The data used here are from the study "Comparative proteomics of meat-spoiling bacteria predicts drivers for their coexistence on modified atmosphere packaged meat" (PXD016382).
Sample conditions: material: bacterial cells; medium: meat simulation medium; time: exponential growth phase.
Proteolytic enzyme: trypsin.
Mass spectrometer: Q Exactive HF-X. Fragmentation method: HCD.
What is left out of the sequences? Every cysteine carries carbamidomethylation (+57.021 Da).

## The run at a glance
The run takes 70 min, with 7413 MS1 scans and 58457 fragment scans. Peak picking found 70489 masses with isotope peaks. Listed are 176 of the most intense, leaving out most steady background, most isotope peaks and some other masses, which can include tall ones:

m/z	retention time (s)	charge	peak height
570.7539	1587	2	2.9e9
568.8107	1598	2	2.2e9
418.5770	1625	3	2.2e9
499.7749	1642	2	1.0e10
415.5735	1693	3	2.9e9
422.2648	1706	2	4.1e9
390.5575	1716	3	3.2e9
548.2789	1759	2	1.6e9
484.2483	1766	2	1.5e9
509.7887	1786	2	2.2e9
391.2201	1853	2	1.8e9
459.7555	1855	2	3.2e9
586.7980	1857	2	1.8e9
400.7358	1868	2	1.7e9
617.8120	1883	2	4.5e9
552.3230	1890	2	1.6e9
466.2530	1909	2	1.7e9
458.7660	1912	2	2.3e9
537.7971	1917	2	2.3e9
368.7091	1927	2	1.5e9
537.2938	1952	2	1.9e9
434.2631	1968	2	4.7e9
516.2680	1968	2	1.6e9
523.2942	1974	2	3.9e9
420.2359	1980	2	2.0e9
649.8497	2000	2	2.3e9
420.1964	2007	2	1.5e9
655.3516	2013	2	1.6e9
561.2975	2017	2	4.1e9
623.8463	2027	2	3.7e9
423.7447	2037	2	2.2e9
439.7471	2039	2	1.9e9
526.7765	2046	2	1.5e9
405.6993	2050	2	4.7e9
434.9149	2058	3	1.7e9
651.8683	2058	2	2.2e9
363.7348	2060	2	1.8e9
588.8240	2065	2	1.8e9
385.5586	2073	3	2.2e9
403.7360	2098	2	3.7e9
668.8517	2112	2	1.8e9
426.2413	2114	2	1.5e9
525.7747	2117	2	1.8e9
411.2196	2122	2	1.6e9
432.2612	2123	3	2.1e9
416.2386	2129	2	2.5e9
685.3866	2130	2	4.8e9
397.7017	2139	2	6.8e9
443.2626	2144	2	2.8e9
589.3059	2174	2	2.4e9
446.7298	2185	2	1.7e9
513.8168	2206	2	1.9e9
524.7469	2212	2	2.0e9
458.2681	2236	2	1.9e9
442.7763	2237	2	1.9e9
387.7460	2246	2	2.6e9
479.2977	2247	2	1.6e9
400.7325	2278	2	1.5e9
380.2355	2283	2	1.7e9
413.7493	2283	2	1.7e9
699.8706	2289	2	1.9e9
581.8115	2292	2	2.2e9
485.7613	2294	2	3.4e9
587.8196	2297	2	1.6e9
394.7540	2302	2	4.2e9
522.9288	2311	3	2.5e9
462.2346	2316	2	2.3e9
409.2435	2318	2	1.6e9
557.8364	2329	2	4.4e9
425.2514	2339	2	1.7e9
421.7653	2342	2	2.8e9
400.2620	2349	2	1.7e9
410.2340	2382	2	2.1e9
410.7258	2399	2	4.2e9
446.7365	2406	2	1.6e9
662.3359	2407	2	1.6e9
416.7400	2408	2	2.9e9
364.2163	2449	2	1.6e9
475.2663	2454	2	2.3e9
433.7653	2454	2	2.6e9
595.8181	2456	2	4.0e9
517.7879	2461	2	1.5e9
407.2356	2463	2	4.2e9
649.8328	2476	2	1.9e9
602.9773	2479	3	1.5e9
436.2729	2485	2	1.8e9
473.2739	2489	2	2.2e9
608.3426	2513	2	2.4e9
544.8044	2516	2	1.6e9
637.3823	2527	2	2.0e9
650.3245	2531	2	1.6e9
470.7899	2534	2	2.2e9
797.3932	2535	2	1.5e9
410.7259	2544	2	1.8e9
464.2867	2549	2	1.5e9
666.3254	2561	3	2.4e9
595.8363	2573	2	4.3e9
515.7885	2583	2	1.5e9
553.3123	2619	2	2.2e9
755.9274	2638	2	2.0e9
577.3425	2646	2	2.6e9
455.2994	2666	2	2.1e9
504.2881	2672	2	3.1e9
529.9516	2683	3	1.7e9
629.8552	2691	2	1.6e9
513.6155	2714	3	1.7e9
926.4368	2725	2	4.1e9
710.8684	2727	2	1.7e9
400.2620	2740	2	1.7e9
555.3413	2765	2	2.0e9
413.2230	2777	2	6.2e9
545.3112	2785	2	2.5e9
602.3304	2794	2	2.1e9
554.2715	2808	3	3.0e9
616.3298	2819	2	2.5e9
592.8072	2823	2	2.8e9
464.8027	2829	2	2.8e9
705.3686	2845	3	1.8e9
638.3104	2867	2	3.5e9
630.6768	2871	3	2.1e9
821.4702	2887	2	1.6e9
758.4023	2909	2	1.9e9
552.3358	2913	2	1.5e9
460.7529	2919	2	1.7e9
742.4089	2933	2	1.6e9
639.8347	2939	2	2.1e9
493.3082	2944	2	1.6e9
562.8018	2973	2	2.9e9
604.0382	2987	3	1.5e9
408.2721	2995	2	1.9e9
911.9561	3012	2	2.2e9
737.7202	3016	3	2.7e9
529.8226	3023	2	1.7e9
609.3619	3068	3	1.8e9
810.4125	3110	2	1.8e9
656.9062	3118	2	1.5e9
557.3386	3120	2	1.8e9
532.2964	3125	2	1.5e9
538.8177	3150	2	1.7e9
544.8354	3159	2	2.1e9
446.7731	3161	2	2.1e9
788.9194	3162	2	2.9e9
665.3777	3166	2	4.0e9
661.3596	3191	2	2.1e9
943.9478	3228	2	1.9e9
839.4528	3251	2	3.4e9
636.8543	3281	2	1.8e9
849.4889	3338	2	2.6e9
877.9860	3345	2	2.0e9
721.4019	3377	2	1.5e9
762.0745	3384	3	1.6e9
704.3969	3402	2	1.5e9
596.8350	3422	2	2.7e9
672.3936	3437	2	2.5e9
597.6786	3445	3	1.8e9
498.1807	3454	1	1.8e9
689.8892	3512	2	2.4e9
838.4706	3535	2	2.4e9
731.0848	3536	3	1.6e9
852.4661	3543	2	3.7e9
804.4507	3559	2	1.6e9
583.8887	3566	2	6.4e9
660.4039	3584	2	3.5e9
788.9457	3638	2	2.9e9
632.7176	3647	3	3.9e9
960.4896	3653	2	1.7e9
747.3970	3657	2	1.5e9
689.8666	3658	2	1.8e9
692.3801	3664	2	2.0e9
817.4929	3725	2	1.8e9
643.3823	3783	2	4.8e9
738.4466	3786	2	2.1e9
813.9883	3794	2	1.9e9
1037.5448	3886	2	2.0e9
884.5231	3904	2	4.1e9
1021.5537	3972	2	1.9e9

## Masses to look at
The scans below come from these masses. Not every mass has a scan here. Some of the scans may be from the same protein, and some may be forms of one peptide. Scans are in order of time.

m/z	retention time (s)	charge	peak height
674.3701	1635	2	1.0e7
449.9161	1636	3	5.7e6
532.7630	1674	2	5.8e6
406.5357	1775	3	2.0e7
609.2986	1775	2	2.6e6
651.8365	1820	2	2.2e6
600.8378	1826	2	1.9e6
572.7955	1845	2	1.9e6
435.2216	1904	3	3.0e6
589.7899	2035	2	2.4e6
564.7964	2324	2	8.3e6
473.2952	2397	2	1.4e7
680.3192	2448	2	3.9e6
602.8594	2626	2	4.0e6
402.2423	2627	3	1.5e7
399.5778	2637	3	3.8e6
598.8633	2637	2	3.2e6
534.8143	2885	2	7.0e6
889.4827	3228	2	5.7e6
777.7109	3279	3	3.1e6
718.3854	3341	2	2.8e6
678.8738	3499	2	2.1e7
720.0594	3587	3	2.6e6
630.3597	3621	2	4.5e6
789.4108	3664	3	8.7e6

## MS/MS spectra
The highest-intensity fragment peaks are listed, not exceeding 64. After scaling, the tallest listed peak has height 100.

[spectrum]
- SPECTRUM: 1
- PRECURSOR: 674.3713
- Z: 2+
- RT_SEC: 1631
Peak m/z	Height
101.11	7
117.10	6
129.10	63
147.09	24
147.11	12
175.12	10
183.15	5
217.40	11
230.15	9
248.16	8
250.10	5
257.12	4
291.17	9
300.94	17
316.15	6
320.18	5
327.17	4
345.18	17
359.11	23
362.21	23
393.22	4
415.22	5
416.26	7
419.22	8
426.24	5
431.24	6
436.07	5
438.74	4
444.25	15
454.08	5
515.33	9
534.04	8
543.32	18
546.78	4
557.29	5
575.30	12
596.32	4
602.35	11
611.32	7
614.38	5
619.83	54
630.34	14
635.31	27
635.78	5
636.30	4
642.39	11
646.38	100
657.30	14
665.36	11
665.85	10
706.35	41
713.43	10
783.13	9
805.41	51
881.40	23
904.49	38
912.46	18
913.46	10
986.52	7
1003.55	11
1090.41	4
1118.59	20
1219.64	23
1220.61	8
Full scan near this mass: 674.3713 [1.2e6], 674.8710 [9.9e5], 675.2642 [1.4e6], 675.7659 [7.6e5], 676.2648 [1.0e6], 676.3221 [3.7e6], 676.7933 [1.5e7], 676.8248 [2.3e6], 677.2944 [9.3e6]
Possible identities:
* KTDVVVAGTDAGSK (very high)
Source protein: DNA ligase (ligA, A0A1D2LXL3)
Explained peaks: 101.11: a1; 129.10: y1-H2O; 147.11: y1; 230.15: b2; 291.17: y3; 316.15: internal TDV; 327.17: b3-H2O; 345.18: b3; 362.21: y4; 415.22: internal TDVV; 416.26: a4; 426.24: b4-H2O; 444.25: b4; 515.33: a5; 543.32: b5; 635.31: y7; 642.39: b6; 665.36: parent-H2O²⁺; 665.85: parent-NH3²⁺; 706.35: y8; 713.43: b7; 805.41: y9; 904.49: y10; 986.52: b10; 1003.55: y11; 1118.59: y12; 1219.64: y13

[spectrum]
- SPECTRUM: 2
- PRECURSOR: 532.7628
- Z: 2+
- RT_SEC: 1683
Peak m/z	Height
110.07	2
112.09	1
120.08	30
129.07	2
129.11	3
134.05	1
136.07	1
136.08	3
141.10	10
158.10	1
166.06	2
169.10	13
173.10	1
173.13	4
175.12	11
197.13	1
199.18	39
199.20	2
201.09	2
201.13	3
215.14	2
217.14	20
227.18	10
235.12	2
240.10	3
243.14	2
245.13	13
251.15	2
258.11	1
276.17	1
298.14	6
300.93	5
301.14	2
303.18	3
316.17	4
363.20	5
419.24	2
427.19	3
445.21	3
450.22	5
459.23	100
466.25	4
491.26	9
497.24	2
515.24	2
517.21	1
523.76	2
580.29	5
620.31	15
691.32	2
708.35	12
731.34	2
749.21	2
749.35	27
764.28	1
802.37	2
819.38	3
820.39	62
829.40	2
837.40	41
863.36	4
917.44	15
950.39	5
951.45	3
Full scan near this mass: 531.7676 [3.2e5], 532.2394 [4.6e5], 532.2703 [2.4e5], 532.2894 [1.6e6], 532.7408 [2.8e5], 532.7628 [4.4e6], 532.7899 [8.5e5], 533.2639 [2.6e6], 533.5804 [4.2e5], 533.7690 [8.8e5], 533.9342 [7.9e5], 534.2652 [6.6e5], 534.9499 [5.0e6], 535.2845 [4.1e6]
Possible identities:
* FPAEEQSTR (very high)
Source protein: DNA ligase (ligA, A0A1D2LXL3)
Explained peaks: 112.09: R-NH3 immonium; 120.08: F immonium; 141.10: internal PA-CO; 158.10: y1-NH3; 169.10: internal PA; 173.10: internal AE-CO; 175.12: y1; 201.09: internal AE; 217.14: a2; 245.13: b2; 276.17: y2; 298.14: internal PAE; 316.17: b3; 363.20: y3; 427.19: internal PAEE; 445.21: b4; 450.22: y8-H2O²⁺; 459.23: y8²⁺; 491.26: y4; 523.76: parent-H2O²⁺; 620.31: y5; 731.34: y6-H2O; 749.35: y6; 820.39: y7; 917.44: y8

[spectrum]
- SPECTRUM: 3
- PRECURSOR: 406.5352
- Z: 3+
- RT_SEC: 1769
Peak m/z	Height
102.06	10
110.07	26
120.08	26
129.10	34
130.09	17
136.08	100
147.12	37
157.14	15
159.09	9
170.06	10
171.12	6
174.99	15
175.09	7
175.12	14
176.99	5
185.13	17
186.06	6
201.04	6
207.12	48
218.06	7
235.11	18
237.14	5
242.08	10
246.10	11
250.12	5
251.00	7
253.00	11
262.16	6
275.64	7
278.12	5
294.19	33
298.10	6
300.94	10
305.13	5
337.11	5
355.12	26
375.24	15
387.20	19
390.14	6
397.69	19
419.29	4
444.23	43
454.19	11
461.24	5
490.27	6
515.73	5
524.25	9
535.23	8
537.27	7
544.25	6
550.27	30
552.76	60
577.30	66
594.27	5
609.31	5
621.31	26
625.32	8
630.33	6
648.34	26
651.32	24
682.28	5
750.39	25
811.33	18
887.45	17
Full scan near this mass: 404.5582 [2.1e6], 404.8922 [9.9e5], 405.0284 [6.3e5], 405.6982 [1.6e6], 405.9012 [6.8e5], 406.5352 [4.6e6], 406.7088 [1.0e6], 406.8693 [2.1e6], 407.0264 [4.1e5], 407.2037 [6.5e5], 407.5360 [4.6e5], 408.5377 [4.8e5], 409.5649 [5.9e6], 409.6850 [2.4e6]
Possible identities:
* IGCHVNNEFK (very high)
Source protein: DNA ligase (ligA, A0A1D2LXL3)
Explained peaks: 102.06: E immonium; 110.07: H immonium; 120.08: F immonium; 129.10: y1-H2O; 130.09: y1-NH3; 147.12: y1; 171.12: b2; 294.19: y2; 355.12: internal GCH; 444.23: y7²⁺; 454.19: b8-NH3²⁺; 515.73: y8-NH3²⁺; 524.25: y8²⁺; 537.27: y4; 544.25: y9-NH3²⁺; 552.76: y9²⁺; 651.32: y5; 750.39: y6; 887.45: y7

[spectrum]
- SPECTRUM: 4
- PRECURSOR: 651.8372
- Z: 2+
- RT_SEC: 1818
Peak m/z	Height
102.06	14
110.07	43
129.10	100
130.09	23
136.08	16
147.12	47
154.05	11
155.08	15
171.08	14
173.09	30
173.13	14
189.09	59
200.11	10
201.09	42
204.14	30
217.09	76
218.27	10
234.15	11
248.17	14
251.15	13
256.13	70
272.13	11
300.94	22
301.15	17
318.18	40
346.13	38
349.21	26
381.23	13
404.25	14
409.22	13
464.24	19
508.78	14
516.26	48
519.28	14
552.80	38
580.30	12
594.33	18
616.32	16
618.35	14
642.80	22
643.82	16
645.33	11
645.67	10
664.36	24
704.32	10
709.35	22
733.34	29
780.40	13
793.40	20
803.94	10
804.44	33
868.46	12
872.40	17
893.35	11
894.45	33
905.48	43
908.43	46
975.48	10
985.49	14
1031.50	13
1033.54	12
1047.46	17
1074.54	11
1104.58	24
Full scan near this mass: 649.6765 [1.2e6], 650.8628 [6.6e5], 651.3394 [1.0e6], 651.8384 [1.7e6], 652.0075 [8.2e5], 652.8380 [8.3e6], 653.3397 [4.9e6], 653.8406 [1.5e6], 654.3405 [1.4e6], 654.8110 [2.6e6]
Possible identities:
* ASLHNADYINGK (very high)
Source protein: DNA ligase (ligA, A0A1D2LXL3)
Explained peaks: 110.07: H immonium; 129.10: y1-H2O; 130.09: y1-NH3; 136.08: Y immonium; 147.12: y1; 204.14: y2; 301.15: y3-NH3; 318.18: y3; 381.23: a4; 409.22: b4; 516.26: y9²⁺; 594.33: y5; 616.32: y11²⁺; 780.40: y7; 872.40: b8; 894.45: y8; 985.49: b9; 1031.50: y9

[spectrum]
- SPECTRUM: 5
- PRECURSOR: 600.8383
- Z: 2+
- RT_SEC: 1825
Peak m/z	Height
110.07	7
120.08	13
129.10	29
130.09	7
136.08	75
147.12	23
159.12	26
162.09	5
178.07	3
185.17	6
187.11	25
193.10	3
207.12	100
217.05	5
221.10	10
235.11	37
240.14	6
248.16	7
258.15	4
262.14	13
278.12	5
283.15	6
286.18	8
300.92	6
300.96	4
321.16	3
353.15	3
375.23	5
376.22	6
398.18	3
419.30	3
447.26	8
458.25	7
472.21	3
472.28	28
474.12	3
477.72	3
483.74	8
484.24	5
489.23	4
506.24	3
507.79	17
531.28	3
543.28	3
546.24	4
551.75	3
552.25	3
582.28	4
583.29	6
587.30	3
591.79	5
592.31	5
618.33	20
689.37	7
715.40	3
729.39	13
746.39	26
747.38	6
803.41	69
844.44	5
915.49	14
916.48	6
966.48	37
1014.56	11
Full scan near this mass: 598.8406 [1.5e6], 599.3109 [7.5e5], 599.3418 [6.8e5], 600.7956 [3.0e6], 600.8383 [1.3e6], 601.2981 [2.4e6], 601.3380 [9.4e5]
Possible identities:
* SVVAEKDPIDK (very high)
Source protein: SpaA-like prealbumin fold domain-containing protein (CNY62_07365, A0A291BY77)
Explained peaks: 129.10: y1-H2O; 130.09: y1-NH3; 147.12: y1; 159.12: a2; 187.11: b2; 262.14: y2; 286.18: b3; 375.23: y3; 458.25: y8²⁺; 472.28: y4; 507.79: y9²⁺; 715.40: y6; 729.39: b7; 915.49: y8; 1014.56: y9

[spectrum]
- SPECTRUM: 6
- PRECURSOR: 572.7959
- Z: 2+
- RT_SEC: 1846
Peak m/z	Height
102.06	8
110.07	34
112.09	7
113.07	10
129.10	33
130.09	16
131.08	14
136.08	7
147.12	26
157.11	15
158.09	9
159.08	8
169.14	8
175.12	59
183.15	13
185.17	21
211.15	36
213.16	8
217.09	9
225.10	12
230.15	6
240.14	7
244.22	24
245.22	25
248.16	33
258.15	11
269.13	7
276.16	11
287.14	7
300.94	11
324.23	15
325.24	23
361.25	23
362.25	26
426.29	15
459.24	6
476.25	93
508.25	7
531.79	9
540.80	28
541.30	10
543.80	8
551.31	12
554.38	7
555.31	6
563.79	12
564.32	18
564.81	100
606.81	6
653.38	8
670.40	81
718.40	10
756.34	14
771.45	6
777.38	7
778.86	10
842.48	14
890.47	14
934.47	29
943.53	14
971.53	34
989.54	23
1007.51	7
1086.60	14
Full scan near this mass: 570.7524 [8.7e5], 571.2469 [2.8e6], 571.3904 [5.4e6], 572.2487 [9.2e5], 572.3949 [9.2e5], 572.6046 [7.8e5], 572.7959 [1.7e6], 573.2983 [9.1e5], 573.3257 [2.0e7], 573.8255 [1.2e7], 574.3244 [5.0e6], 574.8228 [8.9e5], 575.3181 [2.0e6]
Possible identities:
* HSEM[Oxidation]LAAIEK (high)
Source protein: DNA ligase (ligA, A0A1D2LXL3)
Explained peaks: 102.06: E immonium; 110.07: H immonium; 129.10: y1-H2O; 130.09: y1-NH3; 147.12: y1; 225.10: b2; 258.15: y2-H2O; 276.16: y2; 540.80: parent-CH4SO²⁺; 563.79: parent-H2O²⁺; 756.34: b7; 934.47: b9-CH4SO; 1007.51: y9

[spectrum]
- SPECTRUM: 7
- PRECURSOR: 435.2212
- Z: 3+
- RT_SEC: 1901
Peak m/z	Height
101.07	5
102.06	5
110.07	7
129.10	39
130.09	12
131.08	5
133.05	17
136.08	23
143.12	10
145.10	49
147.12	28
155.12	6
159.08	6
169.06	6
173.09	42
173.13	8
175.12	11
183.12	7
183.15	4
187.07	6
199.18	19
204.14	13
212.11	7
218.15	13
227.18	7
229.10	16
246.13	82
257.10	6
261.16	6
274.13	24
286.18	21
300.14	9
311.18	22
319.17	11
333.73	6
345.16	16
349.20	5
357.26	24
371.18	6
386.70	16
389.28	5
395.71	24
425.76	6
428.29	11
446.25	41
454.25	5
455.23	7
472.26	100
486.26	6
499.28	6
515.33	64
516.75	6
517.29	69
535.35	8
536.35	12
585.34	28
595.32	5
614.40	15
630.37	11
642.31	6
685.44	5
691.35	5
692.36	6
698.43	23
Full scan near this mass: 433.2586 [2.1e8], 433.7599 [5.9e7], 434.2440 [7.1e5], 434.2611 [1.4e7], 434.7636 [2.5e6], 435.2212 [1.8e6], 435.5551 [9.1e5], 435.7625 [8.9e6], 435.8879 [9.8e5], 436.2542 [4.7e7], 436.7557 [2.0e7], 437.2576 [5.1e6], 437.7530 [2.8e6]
Relative to scan 4, the neutral mass is about 0.98 Da heavier. Shared peaks include that scan's y1 and y2. Shifted by that mass, divided by the ion's charge: scan 4's y3 to 319.17, y5 to 595.32, y9²⁺ to 516.75.
Possible identities:
* ASLHNADYIN[Deamidated]GK (high)
Source protein: DNA ligase (ligA, A0A1D2LXL3)
Explained peaks: 110.07: H immonium; 129.10: y1-H2O; 130.09: y1-NH3; 131.08: a2; 136.08: Y immonium; 147.12: y1; 159.08: b2; 204.14: y2; 319.17: y3; 516.75: y9²⁺; 595.32: y5

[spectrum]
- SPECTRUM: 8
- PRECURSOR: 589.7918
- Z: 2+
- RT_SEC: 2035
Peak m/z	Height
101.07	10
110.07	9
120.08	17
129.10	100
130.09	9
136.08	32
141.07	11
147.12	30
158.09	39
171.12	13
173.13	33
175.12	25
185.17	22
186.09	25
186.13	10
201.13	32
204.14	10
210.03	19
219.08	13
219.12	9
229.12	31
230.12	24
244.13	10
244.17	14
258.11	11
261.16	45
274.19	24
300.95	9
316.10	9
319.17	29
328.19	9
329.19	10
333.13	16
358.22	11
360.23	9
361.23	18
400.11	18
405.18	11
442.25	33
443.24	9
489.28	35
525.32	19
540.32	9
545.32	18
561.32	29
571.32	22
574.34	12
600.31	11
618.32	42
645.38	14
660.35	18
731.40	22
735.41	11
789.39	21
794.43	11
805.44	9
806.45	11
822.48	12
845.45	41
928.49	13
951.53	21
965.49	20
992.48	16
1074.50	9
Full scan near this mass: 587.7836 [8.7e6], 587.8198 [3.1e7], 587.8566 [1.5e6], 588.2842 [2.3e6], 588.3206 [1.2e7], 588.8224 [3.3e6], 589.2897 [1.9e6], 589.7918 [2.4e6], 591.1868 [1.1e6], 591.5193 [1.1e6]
Possible identities:
* NAM[Oxidation]NIEGLGDK via the M+1 peak (very high)
Source protein: DNA ligase (ligA, A0A1D2LXL3)
Explained peaks: 129.10: y1-H2O; 130.09: y1-NH3; 147.12: y1; 158.09: a2; 186.09: b2; 244.13: y2-H2O; 316.10: b3-NH3; 319.17: y3; 333.13: b3; 489.28: y5; 600.31: y6-H2O; 618.32: y6; 731.40: y7; 845.45: y8; 928.49: y9-CH4SO; 992.48: y9

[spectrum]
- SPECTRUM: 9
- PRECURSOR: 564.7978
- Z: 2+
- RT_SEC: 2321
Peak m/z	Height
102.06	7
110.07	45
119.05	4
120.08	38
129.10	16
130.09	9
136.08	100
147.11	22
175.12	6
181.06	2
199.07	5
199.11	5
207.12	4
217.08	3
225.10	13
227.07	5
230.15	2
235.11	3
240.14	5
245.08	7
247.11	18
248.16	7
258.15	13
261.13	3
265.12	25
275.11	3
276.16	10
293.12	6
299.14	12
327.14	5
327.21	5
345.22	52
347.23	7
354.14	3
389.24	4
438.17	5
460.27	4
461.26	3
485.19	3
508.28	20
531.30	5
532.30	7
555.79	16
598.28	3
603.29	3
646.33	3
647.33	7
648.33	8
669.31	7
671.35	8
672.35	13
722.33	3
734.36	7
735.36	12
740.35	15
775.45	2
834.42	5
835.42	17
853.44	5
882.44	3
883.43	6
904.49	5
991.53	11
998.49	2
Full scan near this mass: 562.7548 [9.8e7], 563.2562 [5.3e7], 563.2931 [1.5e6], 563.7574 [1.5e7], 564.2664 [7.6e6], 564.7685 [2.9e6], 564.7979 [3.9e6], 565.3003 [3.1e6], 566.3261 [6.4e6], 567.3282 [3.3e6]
Against scan 6, this peptide measures about 16.00 Da lighter. Shared peaks include scan 6's b2, y1 and y2. Shifted by that mass: that scan's b7 to 740.35, y9 to 991.53.
Possible identities:
* HSEMLAAIEK (very high)
Source protein: DNA ligase (ligA, A0A1D2LXL3)
Explained peaks: 102.06: E immonium; 110.07: H immonium; 129.10: y1-H2O; 130.09: y1-NH3; 147.11: y1; 225.10: b2; 258.15: y2-H2O; 276.16: y2; 354.14: b3; 389.24: y3; 485.19: b4; 555.79: parent-H2O²⁺; 598.28: b5; 669.31: b6; 722.33: b7-H2O; 740.35: b7; 775.45: y7; 835.42: b8-H2O; 853.44: b8; 904.49: y8; 991.53: y9
Further peaks fit a co-eluting peptide: EYYYYPTK [z=2] - 248.16: y2; 293.12: b2; 345.22: y3; 508.28: y4; 671.35: y5; 834.42: y6

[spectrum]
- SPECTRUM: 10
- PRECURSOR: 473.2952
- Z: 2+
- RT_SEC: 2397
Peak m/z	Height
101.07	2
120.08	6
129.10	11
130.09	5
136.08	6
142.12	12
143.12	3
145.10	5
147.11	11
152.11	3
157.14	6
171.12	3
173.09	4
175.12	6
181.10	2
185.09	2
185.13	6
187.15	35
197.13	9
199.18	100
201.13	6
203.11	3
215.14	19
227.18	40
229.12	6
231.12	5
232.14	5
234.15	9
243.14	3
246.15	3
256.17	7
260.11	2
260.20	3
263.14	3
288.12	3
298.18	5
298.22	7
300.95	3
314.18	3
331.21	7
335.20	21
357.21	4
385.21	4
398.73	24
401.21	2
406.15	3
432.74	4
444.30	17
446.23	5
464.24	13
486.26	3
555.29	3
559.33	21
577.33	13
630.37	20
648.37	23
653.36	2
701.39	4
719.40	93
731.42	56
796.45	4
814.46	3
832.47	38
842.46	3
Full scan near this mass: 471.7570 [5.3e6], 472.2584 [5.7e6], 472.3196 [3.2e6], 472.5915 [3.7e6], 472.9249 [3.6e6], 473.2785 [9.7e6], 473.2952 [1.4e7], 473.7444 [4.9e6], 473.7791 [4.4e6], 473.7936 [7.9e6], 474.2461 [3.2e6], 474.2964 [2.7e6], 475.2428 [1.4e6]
Possible identities:
* LLAAIETSK (high)
Source protein: DNA ligase (ligA, A0A1D2LXL3)
Explained peaks: 129.10: y1-H2O; 130.09: y1-NH3; 147.11: y1; 157.14: internal LA-CO; 185.13: internal LA; 199.18: a2; 227.18: b2; 234.15: y2; 243.14: internal IE; 256.17: internal LAA; 298.22: b3; 335.20: y3; 385.21: internal AAIE; 446.23: y4-H2O; 464.24: y4; 577.33: y5; 648.37: y6; 701.39: y7-H2O; 719.40: y7
Further peaks fit a co-eluting peptide: ITTADIVGR [z=2] - 175.12: y1; 215.14: b2; 232.14: y2; 331.21: y3; 444.30: y4; 559.33: y5; 630.37: y6; 731.42: y7

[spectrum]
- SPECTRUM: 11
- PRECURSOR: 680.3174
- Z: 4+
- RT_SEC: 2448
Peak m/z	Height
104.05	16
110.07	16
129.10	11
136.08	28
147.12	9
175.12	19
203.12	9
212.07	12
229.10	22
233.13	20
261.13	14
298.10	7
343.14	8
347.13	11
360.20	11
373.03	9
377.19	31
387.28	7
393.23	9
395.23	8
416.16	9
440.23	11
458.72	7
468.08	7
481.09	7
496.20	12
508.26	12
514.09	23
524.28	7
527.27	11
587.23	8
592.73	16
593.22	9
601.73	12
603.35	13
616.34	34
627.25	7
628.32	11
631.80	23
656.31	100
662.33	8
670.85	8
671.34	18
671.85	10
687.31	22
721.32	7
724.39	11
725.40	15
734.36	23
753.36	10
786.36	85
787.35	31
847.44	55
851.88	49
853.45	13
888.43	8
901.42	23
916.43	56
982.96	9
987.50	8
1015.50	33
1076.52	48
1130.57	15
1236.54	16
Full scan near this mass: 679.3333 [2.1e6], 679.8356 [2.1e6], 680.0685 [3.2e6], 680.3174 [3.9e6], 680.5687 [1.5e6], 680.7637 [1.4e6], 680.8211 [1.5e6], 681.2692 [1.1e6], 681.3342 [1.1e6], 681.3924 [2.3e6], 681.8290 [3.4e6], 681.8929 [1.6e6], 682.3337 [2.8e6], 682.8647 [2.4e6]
Possible identities:
* RPADSEPYVMPTHCPSCESELVR via the M+1 peak (very high)
Source protein: DNA ligase (ligA, A0A1D2LXL3)
Explained peaks: 104.05: M immonium; 110.07: H immonium; 136.08: Y immonium; 175.12: y1; 233.13: internal PY-CO; 261.13: internal PY; 298.10: internal HC; 360.20: internal PYV; 377.19: b7²⁺; 387.28: y3; 440.23: b4; 458.72: b8²⁺; 496.20: internal PTHC; 508.26: b9²⁺; 527.27: b5; 603.35: y5; 628.32: a6; 656.31: b6; 687.31: y11²⁺; 753.36: b7; 786.36: y13²⁺; 851.88: y14²⁺; 888.43: a8; 901.42: y15²⁺; 916.43: b8; 982.96: y16²⁺; 987.50: a9; 1015.50: b9; 1076.52: y9; 1236.54: y10

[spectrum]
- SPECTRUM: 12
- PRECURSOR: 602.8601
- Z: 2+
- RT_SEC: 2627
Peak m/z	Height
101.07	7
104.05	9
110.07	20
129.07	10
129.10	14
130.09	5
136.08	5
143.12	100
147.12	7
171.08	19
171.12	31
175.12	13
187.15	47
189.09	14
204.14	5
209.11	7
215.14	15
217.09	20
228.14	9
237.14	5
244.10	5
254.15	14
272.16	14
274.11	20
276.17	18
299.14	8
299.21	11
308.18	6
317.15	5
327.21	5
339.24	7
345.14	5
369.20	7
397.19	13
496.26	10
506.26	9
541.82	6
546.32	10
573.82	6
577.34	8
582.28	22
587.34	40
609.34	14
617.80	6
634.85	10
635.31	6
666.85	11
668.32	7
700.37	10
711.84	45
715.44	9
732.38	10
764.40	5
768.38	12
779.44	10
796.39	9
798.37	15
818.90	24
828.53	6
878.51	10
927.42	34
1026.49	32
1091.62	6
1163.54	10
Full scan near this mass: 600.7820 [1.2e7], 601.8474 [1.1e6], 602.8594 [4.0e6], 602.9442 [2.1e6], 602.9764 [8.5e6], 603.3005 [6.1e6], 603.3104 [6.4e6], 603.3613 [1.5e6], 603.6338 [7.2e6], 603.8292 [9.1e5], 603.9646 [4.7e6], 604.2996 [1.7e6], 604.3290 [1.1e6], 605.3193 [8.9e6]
Possible identities:
* IGGVVLDKFEK (very high)
Source protein: DNA ligase (ligA, A0A1D2LXL3)
Explained peaks: 129.10: y1-H2O; 130.09: y1-NH3; 143.12: a2; 147.12: y1; 171.12: b2; 228.14: b3; 299.21: a4; 327.21: b4; 546.32: y10²⁺; 779.44: y6; 878.51: y7; 1091.62: y10
Further peaks fit a co-eluting peptide: GITISTAHVEYETETR [z=3] - 175.12: y1; 272.16: b3; 276.17: y2; 506.26: y4; 635.31: y5; 798.37: y6; 927.42: y7; 1026.49: y8; 1163.54: y9

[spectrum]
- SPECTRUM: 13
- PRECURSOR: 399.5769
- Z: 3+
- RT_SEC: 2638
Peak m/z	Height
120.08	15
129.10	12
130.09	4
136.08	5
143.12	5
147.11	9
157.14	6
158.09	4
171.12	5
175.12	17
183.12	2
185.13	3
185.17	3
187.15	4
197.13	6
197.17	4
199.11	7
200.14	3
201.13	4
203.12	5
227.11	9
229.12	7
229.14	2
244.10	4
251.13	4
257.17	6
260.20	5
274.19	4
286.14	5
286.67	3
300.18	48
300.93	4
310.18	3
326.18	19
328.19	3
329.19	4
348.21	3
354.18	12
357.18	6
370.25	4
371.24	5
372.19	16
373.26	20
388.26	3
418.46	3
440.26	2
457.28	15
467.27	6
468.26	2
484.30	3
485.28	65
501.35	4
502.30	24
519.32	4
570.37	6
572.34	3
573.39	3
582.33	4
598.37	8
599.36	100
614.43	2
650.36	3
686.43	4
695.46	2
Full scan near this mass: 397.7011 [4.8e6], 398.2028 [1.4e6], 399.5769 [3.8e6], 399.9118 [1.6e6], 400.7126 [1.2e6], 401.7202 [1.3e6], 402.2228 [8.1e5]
Possible identities:
* KAGDIIPEVVR (very high)
Source protein: DNA ligase (ligA, A0A1D2LXL3)
Explained peaks: 120.08: b3-H2O²⁺; 158.09: y1-NH3; 175.12: y1; 183.12: b2-NH3; 199.11: internal PE-CO; 200.14: b2; 201.13: internal DI-CO; 227.11: internal PE; 229.12: internal DI; 244.10: internal AGD; 257.17: b3; 274.19: y2; 286.14: internal GDI; 300.18: y5²⁺; 310.18: internal EVV-H2O; 328.19: internal EVV; 348.21: b7²⁺; 354.18: b4-H2O; 357.18: internal AGDI; 372.19: b4; 373.26: y3; 457.28: a5; 467.27: b5-H2O; 484.30: y4-H2O; 485.28: b5; 502.30: y4; 570.37: a6; 582.33: y5-NH3; 598.37: b6; 599.36: y5

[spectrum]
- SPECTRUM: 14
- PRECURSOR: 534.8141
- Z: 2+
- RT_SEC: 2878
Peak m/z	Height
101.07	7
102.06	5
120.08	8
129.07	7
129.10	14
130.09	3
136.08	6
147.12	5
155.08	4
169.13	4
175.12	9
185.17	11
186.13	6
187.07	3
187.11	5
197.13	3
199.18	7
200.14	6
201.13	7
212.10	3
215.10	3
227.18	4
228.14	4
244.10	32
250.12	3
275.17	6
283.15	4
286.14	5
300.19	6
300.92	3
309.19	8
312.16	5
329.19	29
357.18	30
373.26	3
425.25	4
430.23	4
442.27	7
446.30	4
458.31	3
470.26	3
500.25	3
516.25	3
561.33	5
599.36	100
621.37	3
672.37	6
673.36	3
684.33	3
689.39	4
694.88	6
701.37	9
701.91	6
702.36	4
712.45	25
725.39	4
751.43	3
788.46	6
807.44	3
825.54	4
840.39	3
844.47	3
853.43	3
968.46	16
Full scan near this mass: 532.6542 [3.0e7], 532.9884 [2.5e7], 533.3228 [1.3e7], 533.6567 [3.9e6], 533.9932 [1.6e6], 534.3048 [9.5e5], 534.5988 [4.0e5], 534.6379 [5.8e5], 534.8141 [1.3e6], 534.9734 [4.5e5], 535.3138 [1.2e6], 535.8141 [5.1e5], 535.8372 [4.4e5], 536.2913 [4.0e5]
Relative to scan 13, this peptide measures about 128.10 Da lighter. The peaks in common include scan 13's y1, y3, y5 and y5²⁺. Shifted by that mass: that scan's b3 to 129.07 (b2 here), b4 to 244.10 (b3 here), b5 to 357.18 (b4 here), b6 to 470.26 (b5 here).
Possible identities:
* AGDIIPEVVR (very high)
Source protein: DNA ligase (ligA, A0A1D2LXL3)
Explained peaks: 101.07: a2; 102.06: E immonium; 129.07: b2; 175.12: y1; 199.18: internal II-CO; 227.18: internal II; 244.10: b3; 286.14: internal GDI; 300.19: y5²⁺; 329.19: a4; 357.18: b4; 373.26: y3; 425.25: internal PEVV; 442.27: a5; 470.26: b5; 599.36: y5; 712.45: y6

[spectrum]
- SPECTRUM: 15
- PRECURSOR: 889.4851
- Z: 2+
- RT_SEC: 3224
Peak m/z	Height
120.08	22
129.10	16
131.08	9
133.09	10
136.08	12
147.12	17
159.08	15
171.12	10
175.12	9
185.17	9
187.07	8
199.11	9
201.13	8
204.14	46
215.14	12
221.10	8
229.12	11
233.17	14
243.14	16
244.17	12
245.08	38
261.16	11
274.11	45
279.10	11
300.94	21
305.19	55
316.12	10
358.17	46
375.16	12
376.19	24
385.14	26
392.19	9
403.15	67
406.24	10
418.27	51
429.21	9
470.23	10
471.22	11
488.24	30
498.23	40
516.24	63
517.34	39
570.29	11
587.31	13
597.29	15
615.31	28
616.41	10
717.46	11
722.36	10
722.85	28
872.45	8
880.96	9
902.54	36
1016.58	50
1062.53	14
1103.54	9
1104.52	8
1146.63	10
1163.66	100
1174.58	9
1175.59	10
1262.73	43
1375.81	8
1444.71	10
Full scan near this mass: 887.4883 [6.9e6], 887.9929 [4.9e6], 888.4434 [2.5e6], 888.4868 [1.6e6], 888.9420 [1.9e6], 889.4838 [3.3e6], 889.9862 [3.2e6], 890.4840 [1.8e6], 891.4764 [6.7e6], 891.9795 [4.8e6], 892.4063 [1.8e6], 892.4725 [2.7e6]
Possible identities:
* SADELVFNGQTVVLTGK (very high)
Source protein: DNA ligase (ligA, A0A1D2LXL3)
Explained peaks: 120.08: F immonium; 129.10: y1-H2O; 131.08: a2; 147.12: y1; 159.08: b2; 187.07: internal AD; 201.13: internal TV; 204.14: y2; 215.14: internal LT; 243.14: internal EL; 245.08: internal DE; 274.11: b3; 305.19: y3; 316.12: internal ADE; 358.17: internal DEL; 375.16: a4; 385.14: b4-H2O; 403.15: b4; 418.27: y4; 429.21: internal ADEL; 488.24: a5; 498.23: b5-H2O; 516.24: b5; 517.34: y5; 587.31: a6; 597.29: b6-H2O; 615.31: b6; 616.41: y6; 717.46: y7; 880.96: parent-NH3²⁺; 902.54: y9; 1016.58: y10; 1146.63: y11-NH3; 1163.66: y11; 1262.73: y12; 1375.81: y13

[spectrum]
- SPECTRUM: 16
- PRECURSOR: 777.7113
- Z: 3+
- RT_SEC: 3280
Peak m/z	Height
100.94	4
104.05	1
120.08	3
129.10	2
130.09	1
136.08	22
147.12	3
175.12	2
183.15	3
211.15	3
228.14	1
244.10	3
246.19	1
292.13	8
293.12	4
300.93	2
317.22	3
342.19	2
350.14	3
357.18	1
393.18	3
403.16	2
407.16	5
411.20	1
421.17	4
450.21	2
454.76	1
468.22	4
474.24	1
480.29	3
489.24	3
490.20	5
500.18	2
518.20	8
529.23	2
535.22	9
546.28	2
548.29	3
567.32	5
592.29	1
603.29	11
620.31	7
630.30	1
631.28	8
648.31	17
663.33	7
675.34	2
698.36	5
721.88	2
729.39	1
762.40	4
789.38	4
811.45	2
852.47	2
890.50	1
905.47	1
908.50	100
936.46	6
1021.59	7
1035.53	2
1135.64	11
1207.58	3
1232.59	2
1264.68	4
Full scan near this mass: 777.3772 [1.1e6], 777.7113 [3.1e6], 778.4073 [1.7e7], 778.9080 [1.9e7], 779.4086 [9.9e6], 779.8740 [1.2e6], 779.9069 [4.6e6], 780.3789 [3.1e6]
Possible identities:
* VPHDVPM[Oxidation]LSMGDVFNEEEIR via the M+1 peak (moderate)
* VPHDVPMLSM[Oxidation]GDVFNEEEIR via the M+1 peak (very low)
Source protein: DNA ligase (ligA, A0A1D2LXL3)
Explained peaks under the best match: 104.05: M immonium; 120.08: F immonium; 175.12: y1; 548.29: b5; 648.31: b12²⁺; 675.34: y5; 789.38: y6; 905.47: b8; 936.46: y7; 1035.53: y8; 1207.58: y10

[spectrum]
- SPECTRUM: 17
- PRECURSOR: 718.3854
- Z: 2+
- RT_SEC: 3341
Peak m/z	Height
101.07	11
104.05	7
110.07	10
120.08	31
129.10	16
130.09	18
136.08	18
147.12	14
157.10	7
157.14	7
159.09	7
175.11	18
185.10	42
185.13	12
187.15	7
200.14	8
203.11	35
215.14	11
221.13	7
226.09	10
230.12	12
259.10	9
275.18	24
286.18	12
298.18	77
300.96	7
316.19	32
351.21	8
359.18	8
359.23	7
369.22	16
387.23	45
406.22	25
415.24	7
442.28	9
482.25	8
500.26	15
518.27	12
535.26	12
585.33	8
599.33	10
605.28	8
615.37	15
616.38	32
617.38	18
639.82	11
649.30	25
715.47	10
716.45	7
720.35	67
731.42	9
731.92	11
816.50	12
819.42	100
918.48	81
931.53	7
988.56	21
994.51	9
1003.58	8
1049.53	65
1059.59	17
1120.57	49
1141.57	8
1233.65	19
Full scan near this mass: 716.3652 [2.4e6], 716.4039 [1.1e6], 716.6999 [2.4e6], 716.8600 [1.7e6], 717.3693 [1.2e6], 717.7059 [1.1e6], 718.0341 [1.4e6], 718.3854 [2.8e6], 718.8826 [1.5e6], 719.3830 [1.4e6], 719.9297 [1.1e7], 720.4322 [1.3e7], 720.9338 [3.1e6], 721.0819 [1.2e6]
Possible identities:
* TTLAMVVANEMGAK (high)
Source protein: Holliday junction branch migration complex subunit RuvB (ruvB, A0A1D2KC19)
Explained peaks: 104.05: M immonium; 129.10: y1-H2O; 130.09: y1-NH3; 147.12: y1; 157.14: internal LA-CO; 175.11: a2; 185.10: b2-H2O; 185.13: internal LA; 187.15: internal TL-CO; 200.14: y2-H2O; 203.11: b2; 215.14: internal TL; 275.18: y3; 286.18: internal TLA; 298.18: b3-H2O; 316.19: b3; 359.23: a4; 369.22: b4-H2O; 387.23: b4; 406.22: y4; 415.24: internal LAMV; 500.26: b5-H2O; 518.27: b5; 535.26: y5; 599.33: b6-H2O; 649.30: y6; 720.35: y7; 819.42: y8; 918.48: y9; 1049.53: y10; 1120.57: y11; 1233.65: y12

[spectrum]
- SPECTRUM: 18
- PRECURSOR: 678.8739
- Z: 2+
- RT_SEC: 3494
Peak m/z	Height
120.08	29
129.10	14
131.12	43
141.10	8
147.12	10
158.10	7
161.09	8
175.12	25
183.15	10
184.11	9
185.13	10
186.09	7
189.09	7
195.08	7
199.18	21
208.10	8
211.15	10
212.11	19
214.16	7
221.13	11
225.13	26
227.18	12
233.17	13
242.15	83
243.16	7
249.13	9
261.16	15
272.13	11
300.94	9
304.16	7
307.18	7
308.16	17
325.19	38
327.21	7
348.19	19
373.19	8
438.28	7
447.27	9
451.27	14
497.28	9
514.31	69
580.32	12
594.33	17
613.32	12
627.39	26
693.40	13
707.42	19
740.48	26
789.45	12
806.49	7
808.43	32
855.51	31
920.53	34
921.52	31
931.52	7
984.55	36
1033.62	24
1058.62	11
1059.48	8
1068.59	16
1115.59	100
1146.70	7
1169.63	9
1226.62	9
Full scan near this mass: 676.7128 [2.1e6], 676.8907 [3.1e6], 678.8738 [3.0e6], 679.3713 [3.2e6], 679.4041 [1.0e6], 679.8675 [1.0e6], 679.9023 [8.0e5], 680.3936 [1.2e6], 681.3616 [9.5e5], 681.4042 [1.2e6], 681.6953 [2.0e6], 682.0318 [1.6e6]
Possible identities:
* LQMEDLLPLER (very high)
Source protein: DNA ligase (ligA, A0A1D2LXL3)
Explained peaks: 158.10: y1-NH3; 175.12: y1; 183.15: internal LP-CO; 199.18: internal LL-CO; 211.15: internal LP; 214.16: a2; 225.13: b2-NH3; 227.18: internal LL; 242.15: b2; 304.16: y2; 373.19: b3; 497.28: y4-NH3; 514.31: y4; 613.32: y10-H2O²⁺; 627.39: y5; 740.48: y6; 855.51: y7; 984.55: y8; 1115.59: y9; 1226.62: y10-NH3
Further peaks fit a co-eluting peptide: NPLINVIFVSNK [z=2] - 147.12: y1; 212.11: b2; 261.16: y2; 325.19: b3; 348.19: y3; 438.28: b4; 594.33: y5; 707.42: y6; 806.49: y7; 920.53: y8; 1033.62: y9; 1146.70: y10

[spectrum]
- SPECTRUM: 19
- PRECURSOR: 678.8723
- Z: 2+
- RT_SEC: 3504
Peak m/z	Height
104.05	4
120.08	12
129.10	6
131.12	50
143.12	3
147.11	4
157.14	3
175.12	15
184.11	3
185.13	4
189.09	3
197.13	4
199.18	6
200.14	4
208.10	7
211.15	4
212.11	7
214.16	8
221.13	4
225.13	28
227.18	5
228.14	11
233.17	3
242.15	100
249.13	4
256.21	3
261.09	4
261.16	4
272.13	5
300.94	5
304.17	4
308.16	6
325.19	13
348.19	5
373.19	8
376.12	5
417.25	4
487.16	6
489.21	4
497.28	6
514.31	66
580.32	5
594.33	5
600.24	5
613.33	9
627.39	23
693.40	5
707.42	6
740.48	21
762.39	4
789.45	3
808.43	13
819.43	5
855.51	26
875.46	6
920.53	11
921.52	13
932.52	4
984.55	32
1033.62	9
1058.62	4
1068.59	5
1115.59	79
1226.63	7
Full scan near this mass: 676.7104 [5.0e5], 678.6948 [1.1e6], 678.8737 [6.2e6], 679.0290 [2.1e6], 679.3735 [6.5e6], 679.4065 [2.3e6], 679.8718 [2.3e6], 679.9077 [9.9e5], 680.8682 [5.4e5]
Same precursor as scan 18 and at about the same time. The peaks in common include that scan's y1, y2, y4, y5, y6, y7, y8 and y9.
Possible identities:
* LQMEDLLPLER (very high)
Source protein: DNA ligase (ligA, A0A1D2LXL3)
Explained peaks: 104.05: M immonium; 175.12: y1; 199.18: internal LL-CO; 211.15: internal LP; 214.16: a2; 225.13: b2-NH3; 227.18: internal LL; 242.15: b2; 261.09: internal ME; 304.17: y2; 373.19: b3; 376.12: internal MED; 417.25: y3; 489.21: internal MEDL; 497.28: y4-NH3; 514.31: y4; 600.24: b5-NH3; 613.33: y10-H2O²⁺; 627.39: y5; 740.48: y6; 855.51: y7; 984.55: y8; 1115.59: y9; 1226.63: y10-NH3
Further peaks fit a co-eluting peptide: NPLINVIFVSNK [z=2] - 147.11: y1; 212.11: b2; 325.19: b3; 348.19: y3; 594.33: y5; 707.42: y6; 920.53: y8; 1033.62: y9

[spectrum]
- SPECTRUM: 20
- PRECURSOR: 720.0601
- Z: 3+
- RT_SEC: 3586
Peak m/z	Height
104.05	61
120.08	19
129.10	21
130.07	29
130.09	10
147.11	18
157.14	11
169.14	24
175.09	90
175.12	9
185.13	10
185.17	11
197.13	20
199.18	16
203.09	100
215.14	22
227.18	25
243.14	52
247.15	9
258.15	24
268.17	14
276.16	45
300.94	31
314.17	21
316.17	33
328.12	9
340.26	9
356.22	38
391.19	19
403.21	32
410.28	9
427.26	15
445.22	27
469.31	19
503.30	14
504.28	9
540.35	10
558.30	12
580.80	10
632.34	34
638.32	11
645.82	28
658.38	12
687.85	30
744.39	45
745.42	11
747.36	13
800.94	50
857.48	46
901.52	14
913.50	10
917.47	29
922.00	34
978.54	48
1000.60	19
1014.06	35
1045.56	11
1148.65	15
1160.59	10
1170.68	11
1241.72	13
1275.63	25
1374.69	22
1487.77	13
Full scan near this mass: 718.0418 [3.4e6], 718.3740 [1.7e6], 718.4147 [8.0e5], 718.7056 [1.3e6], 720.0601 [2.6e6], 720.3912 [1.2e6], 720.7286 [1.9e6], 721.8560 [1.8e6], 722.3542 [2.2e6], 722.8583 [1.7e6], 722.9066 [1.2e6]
Possible identities:
* MALELLLVDDKGLDQIDEK (very high)
Source protein: Holliday junction branch migration complex subunit RuvB (ruvB, A0A1D2KC19)
Explained peaks: 104.05: M immonium; 129.10: y1-H2O; 130.07: y2-NH3²⁺; 130.09: y1-NH3; 147.11: y1; 157.14: internal AL-CO; 175.09: a2; 185.13: internal AL; 199.18: internal LL-CO; 203.09: b2; 215.14: internal LE-CO; 227.18: internal LL; 243.14: internal LE; 258.15: y2-H2O; 276.16: y2; 314.17: internal ALE; 316.17: b3; 340.26: internal LLL; 356.22: internal LEL; 391.19: y3; 427.26: internal ALEL; 445.22: b4; 469.31: internal LELL; 558.30: b5; 580.80: y10²⁺; 632.34: y5; 638.32: y11²⁺; 687.85: y12²⁺; 744.39: y13²⁺; 747.36: y6; 800.94: y14²⁺; 857.48: y15²⁺; 913.50: y16-NH3²⁺; 917.47: y8; 922.00: y16²⁺; 978.54: y17²⁺; 1014.06: y18²⁺; 1045.56: y9; 1160.59: y10; 1275.63: y11; 1374.69: y12; 1487.77: y13

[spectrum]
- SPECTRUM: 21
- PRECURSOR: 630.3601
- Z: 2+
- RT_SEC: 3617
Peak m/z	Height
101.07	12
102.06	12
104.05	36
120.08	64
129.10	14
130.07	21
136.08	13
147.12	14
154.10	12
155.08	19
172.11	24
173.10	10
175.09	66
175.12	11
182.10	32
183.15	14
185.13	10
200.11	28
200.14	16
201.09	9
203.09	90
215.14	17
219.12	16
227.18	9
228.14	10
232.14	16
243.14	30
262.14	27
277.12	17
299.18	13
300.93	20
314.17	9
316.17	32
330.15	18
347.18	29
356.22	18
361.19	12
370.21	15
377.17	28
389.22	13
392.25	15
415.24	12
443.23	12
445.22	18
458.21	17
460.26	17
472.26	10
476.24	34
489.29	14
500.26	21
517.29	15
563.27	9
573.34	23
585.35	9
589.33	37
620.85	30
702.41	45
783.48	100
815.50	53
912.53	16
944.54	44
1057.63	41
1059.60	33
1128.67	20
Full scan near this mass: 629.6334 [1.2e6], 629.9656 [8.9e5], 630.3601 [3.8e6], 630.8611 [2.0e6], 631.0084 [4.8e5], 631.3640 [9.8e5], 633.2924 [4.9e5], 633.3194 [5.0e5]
Compared with scan 20, this peptide measures about 898.45 Da lighter. Shared peaks include scan 20's b2, b3, b4 and y1. Shifted by that mass: that scan's y10 to 262.14 (y2 here), y11 to 377.17 (y3 here), y12 to 476.24 (y4 here), y13 to 589.33 (y5 here).
Possible identities:
* MALELLLVDDK (very high)
Source protein: Holliday junction branch migration complex subunit RuvB (ruvB, A0A1D2KC19)
Explained peaks: 102.06: E immonium; 104.05: M immonium; 129.10: y1-H2O; 147.12: y1; 175.09: a2; 203.09: b2; 262.14: y2; 314.17: internal ALE; 316.17: b3; 356.22: internal LEL; 377.17: y3; 445.22: b4; 476.24: y4; 589.33: y5; 702.41: y6; 815.50: y7; 944.54: y8; 1057.63: y9; 1128.67: y10

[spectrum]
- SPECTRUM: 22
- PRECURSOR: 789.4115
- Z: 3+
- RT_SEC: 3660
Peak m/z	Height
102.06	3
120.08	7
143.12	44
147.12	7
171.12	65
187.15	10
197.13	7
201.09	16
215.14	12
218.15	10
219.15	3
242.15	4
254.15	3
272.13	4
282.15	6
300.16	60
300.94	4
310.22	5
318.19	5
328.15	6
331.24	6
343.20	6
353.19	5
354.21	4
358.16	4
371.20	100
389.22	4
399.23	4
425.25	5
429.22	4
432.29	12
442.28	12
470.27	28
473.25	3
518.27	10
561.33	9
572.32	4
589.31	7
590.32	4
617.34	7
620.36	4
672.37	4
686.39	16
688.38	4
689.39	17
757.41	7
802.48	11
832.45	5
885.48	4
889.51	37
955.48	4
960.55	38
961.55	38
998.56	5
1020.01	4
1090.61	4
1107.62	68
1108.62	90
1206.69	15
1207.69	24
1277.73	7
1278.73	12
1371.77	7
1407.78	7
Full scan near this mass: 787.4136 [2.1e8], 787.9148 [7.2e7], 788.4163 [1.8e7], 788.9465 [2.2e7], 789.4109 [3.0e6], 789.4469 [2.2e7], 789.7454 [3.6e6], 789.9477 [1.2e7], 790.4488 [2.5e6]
Possible identities:
* LTIEDMYEPYLLQHGFLQR (high)
Source protein: Holliday junction branch migration complex subunit RuvB (ruvB, A0A1D2KC19)
Explained peaks: 102.06: E immonium; 120.08: F immonium; 187.15: a2; 197.13: b2-H2O; 215.14: b2; 310.22: b3-H2O; 620.36: y5; 686.39: y11²⁺; 757.41: y6; 832.45: y13²⁺; 885.48: y7; 955.48: y15²⁺; 998.56: y8; 1020.01: y16²⁺; 1371.77: y11
Further peaks fit a co-eluting peptide: AVEAVFASIQETLAK [z=2] - 147.12: y1; 171.12: b2; 218.15: y2; 300.16: b3; 331.24: y3; 371.20: b4; 432.29: y4; 470.27: b5; 561.33: y5; 617.34: b6; 688.38: b7; 689.39: y6; 802.48: y7; 889.51: y8; 960.55: y9; 1107.62: y10; 1206.69: y11; 1277.73: y12

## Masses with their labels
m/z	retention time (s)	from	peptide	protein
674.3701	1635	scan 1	KTDVVVAGTDAGSK	ligA
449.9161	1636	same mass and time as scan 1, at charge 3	KTDVVVAGTDAGSK	ligA
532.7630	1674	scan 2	FPAEEQSTR	ligA
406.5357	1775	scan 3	IGCHVNNEFK	ligA
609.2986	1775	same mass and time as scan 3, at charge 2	IGCHVNNEFK	ligA
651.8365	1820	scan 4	ASLHNADYINGK	ligA
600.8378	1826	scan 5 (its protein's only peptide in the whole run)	SVVAEKDPIDK	SpaA-like prealbumin fold domain-containing protein (A0A291BY77) (rests on one peptide)
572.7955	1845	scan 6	HSEM[Oxidation]LAAIEK	ligA
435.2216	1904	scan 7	ASLHNADYIN[Deamidated]GK	ligA
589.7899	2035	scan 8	NAM[Oxidation]NIEGLGDK via the M+1 peak	ligA
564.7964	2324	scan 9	HSEMLAAIEK	ligA
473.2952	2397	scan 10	LLAAIETSK	ligA
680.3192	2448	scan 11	RPADSEPYVMPTHCPSCESELVR via the M+1 peak	ligA
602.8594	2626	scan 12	IGGVVLDKFEK	ligA
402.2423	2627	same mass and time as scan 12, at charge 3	IGGVVLDKFEK	ligA
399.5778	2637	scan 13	KAGDIIPEVVR	ligA
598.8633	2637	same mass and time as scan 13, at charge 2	KAGDIIPEVVR	ligA
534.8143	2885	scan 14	AGDIIPEVVR	ligA
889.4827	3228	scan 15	SADELVFNGQTVVLTGK	ligA
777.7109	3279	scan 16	VPHDVPM[Oxidation]LSMGDVFNEEEIR via the M+1 peak (site uncertain)	ligA
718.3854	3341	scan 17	TTLAMVVANEMGAK	ruvB
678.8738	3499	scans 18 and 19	LQMEDLLPLER	ligA
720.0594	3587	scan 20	MALELLLVDDKGLDQIDEK	ruvB
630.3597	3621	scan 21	MALELLLVDDK	ruvB
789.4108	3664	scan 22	LTIEDMYEPYLLQHGFLQR	ruvB

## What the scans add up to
- Scans 1, 2, 3, 4, 6, 7, 8, 9, 10, 11, 12, 13, 14, 15, 16, 18 and 19: 14 peptides of DNA ligase (ligA, A0A1D2LXL3). These scans cover residues 59-89, 231-250, 307-315, 348-359, 371-381, 387-409, 438-448, 468-478, 487-495, 585-601 and 628-641 of its 670 residues.
- Scans 17, 20, 21 and 22: 4 peptides of Holliday junction branch migration complex subunit RuvB (ruvB, A0A1D2KC19). These scans cover residues 67-80, 247-265 and 293-311 of its 331 residues.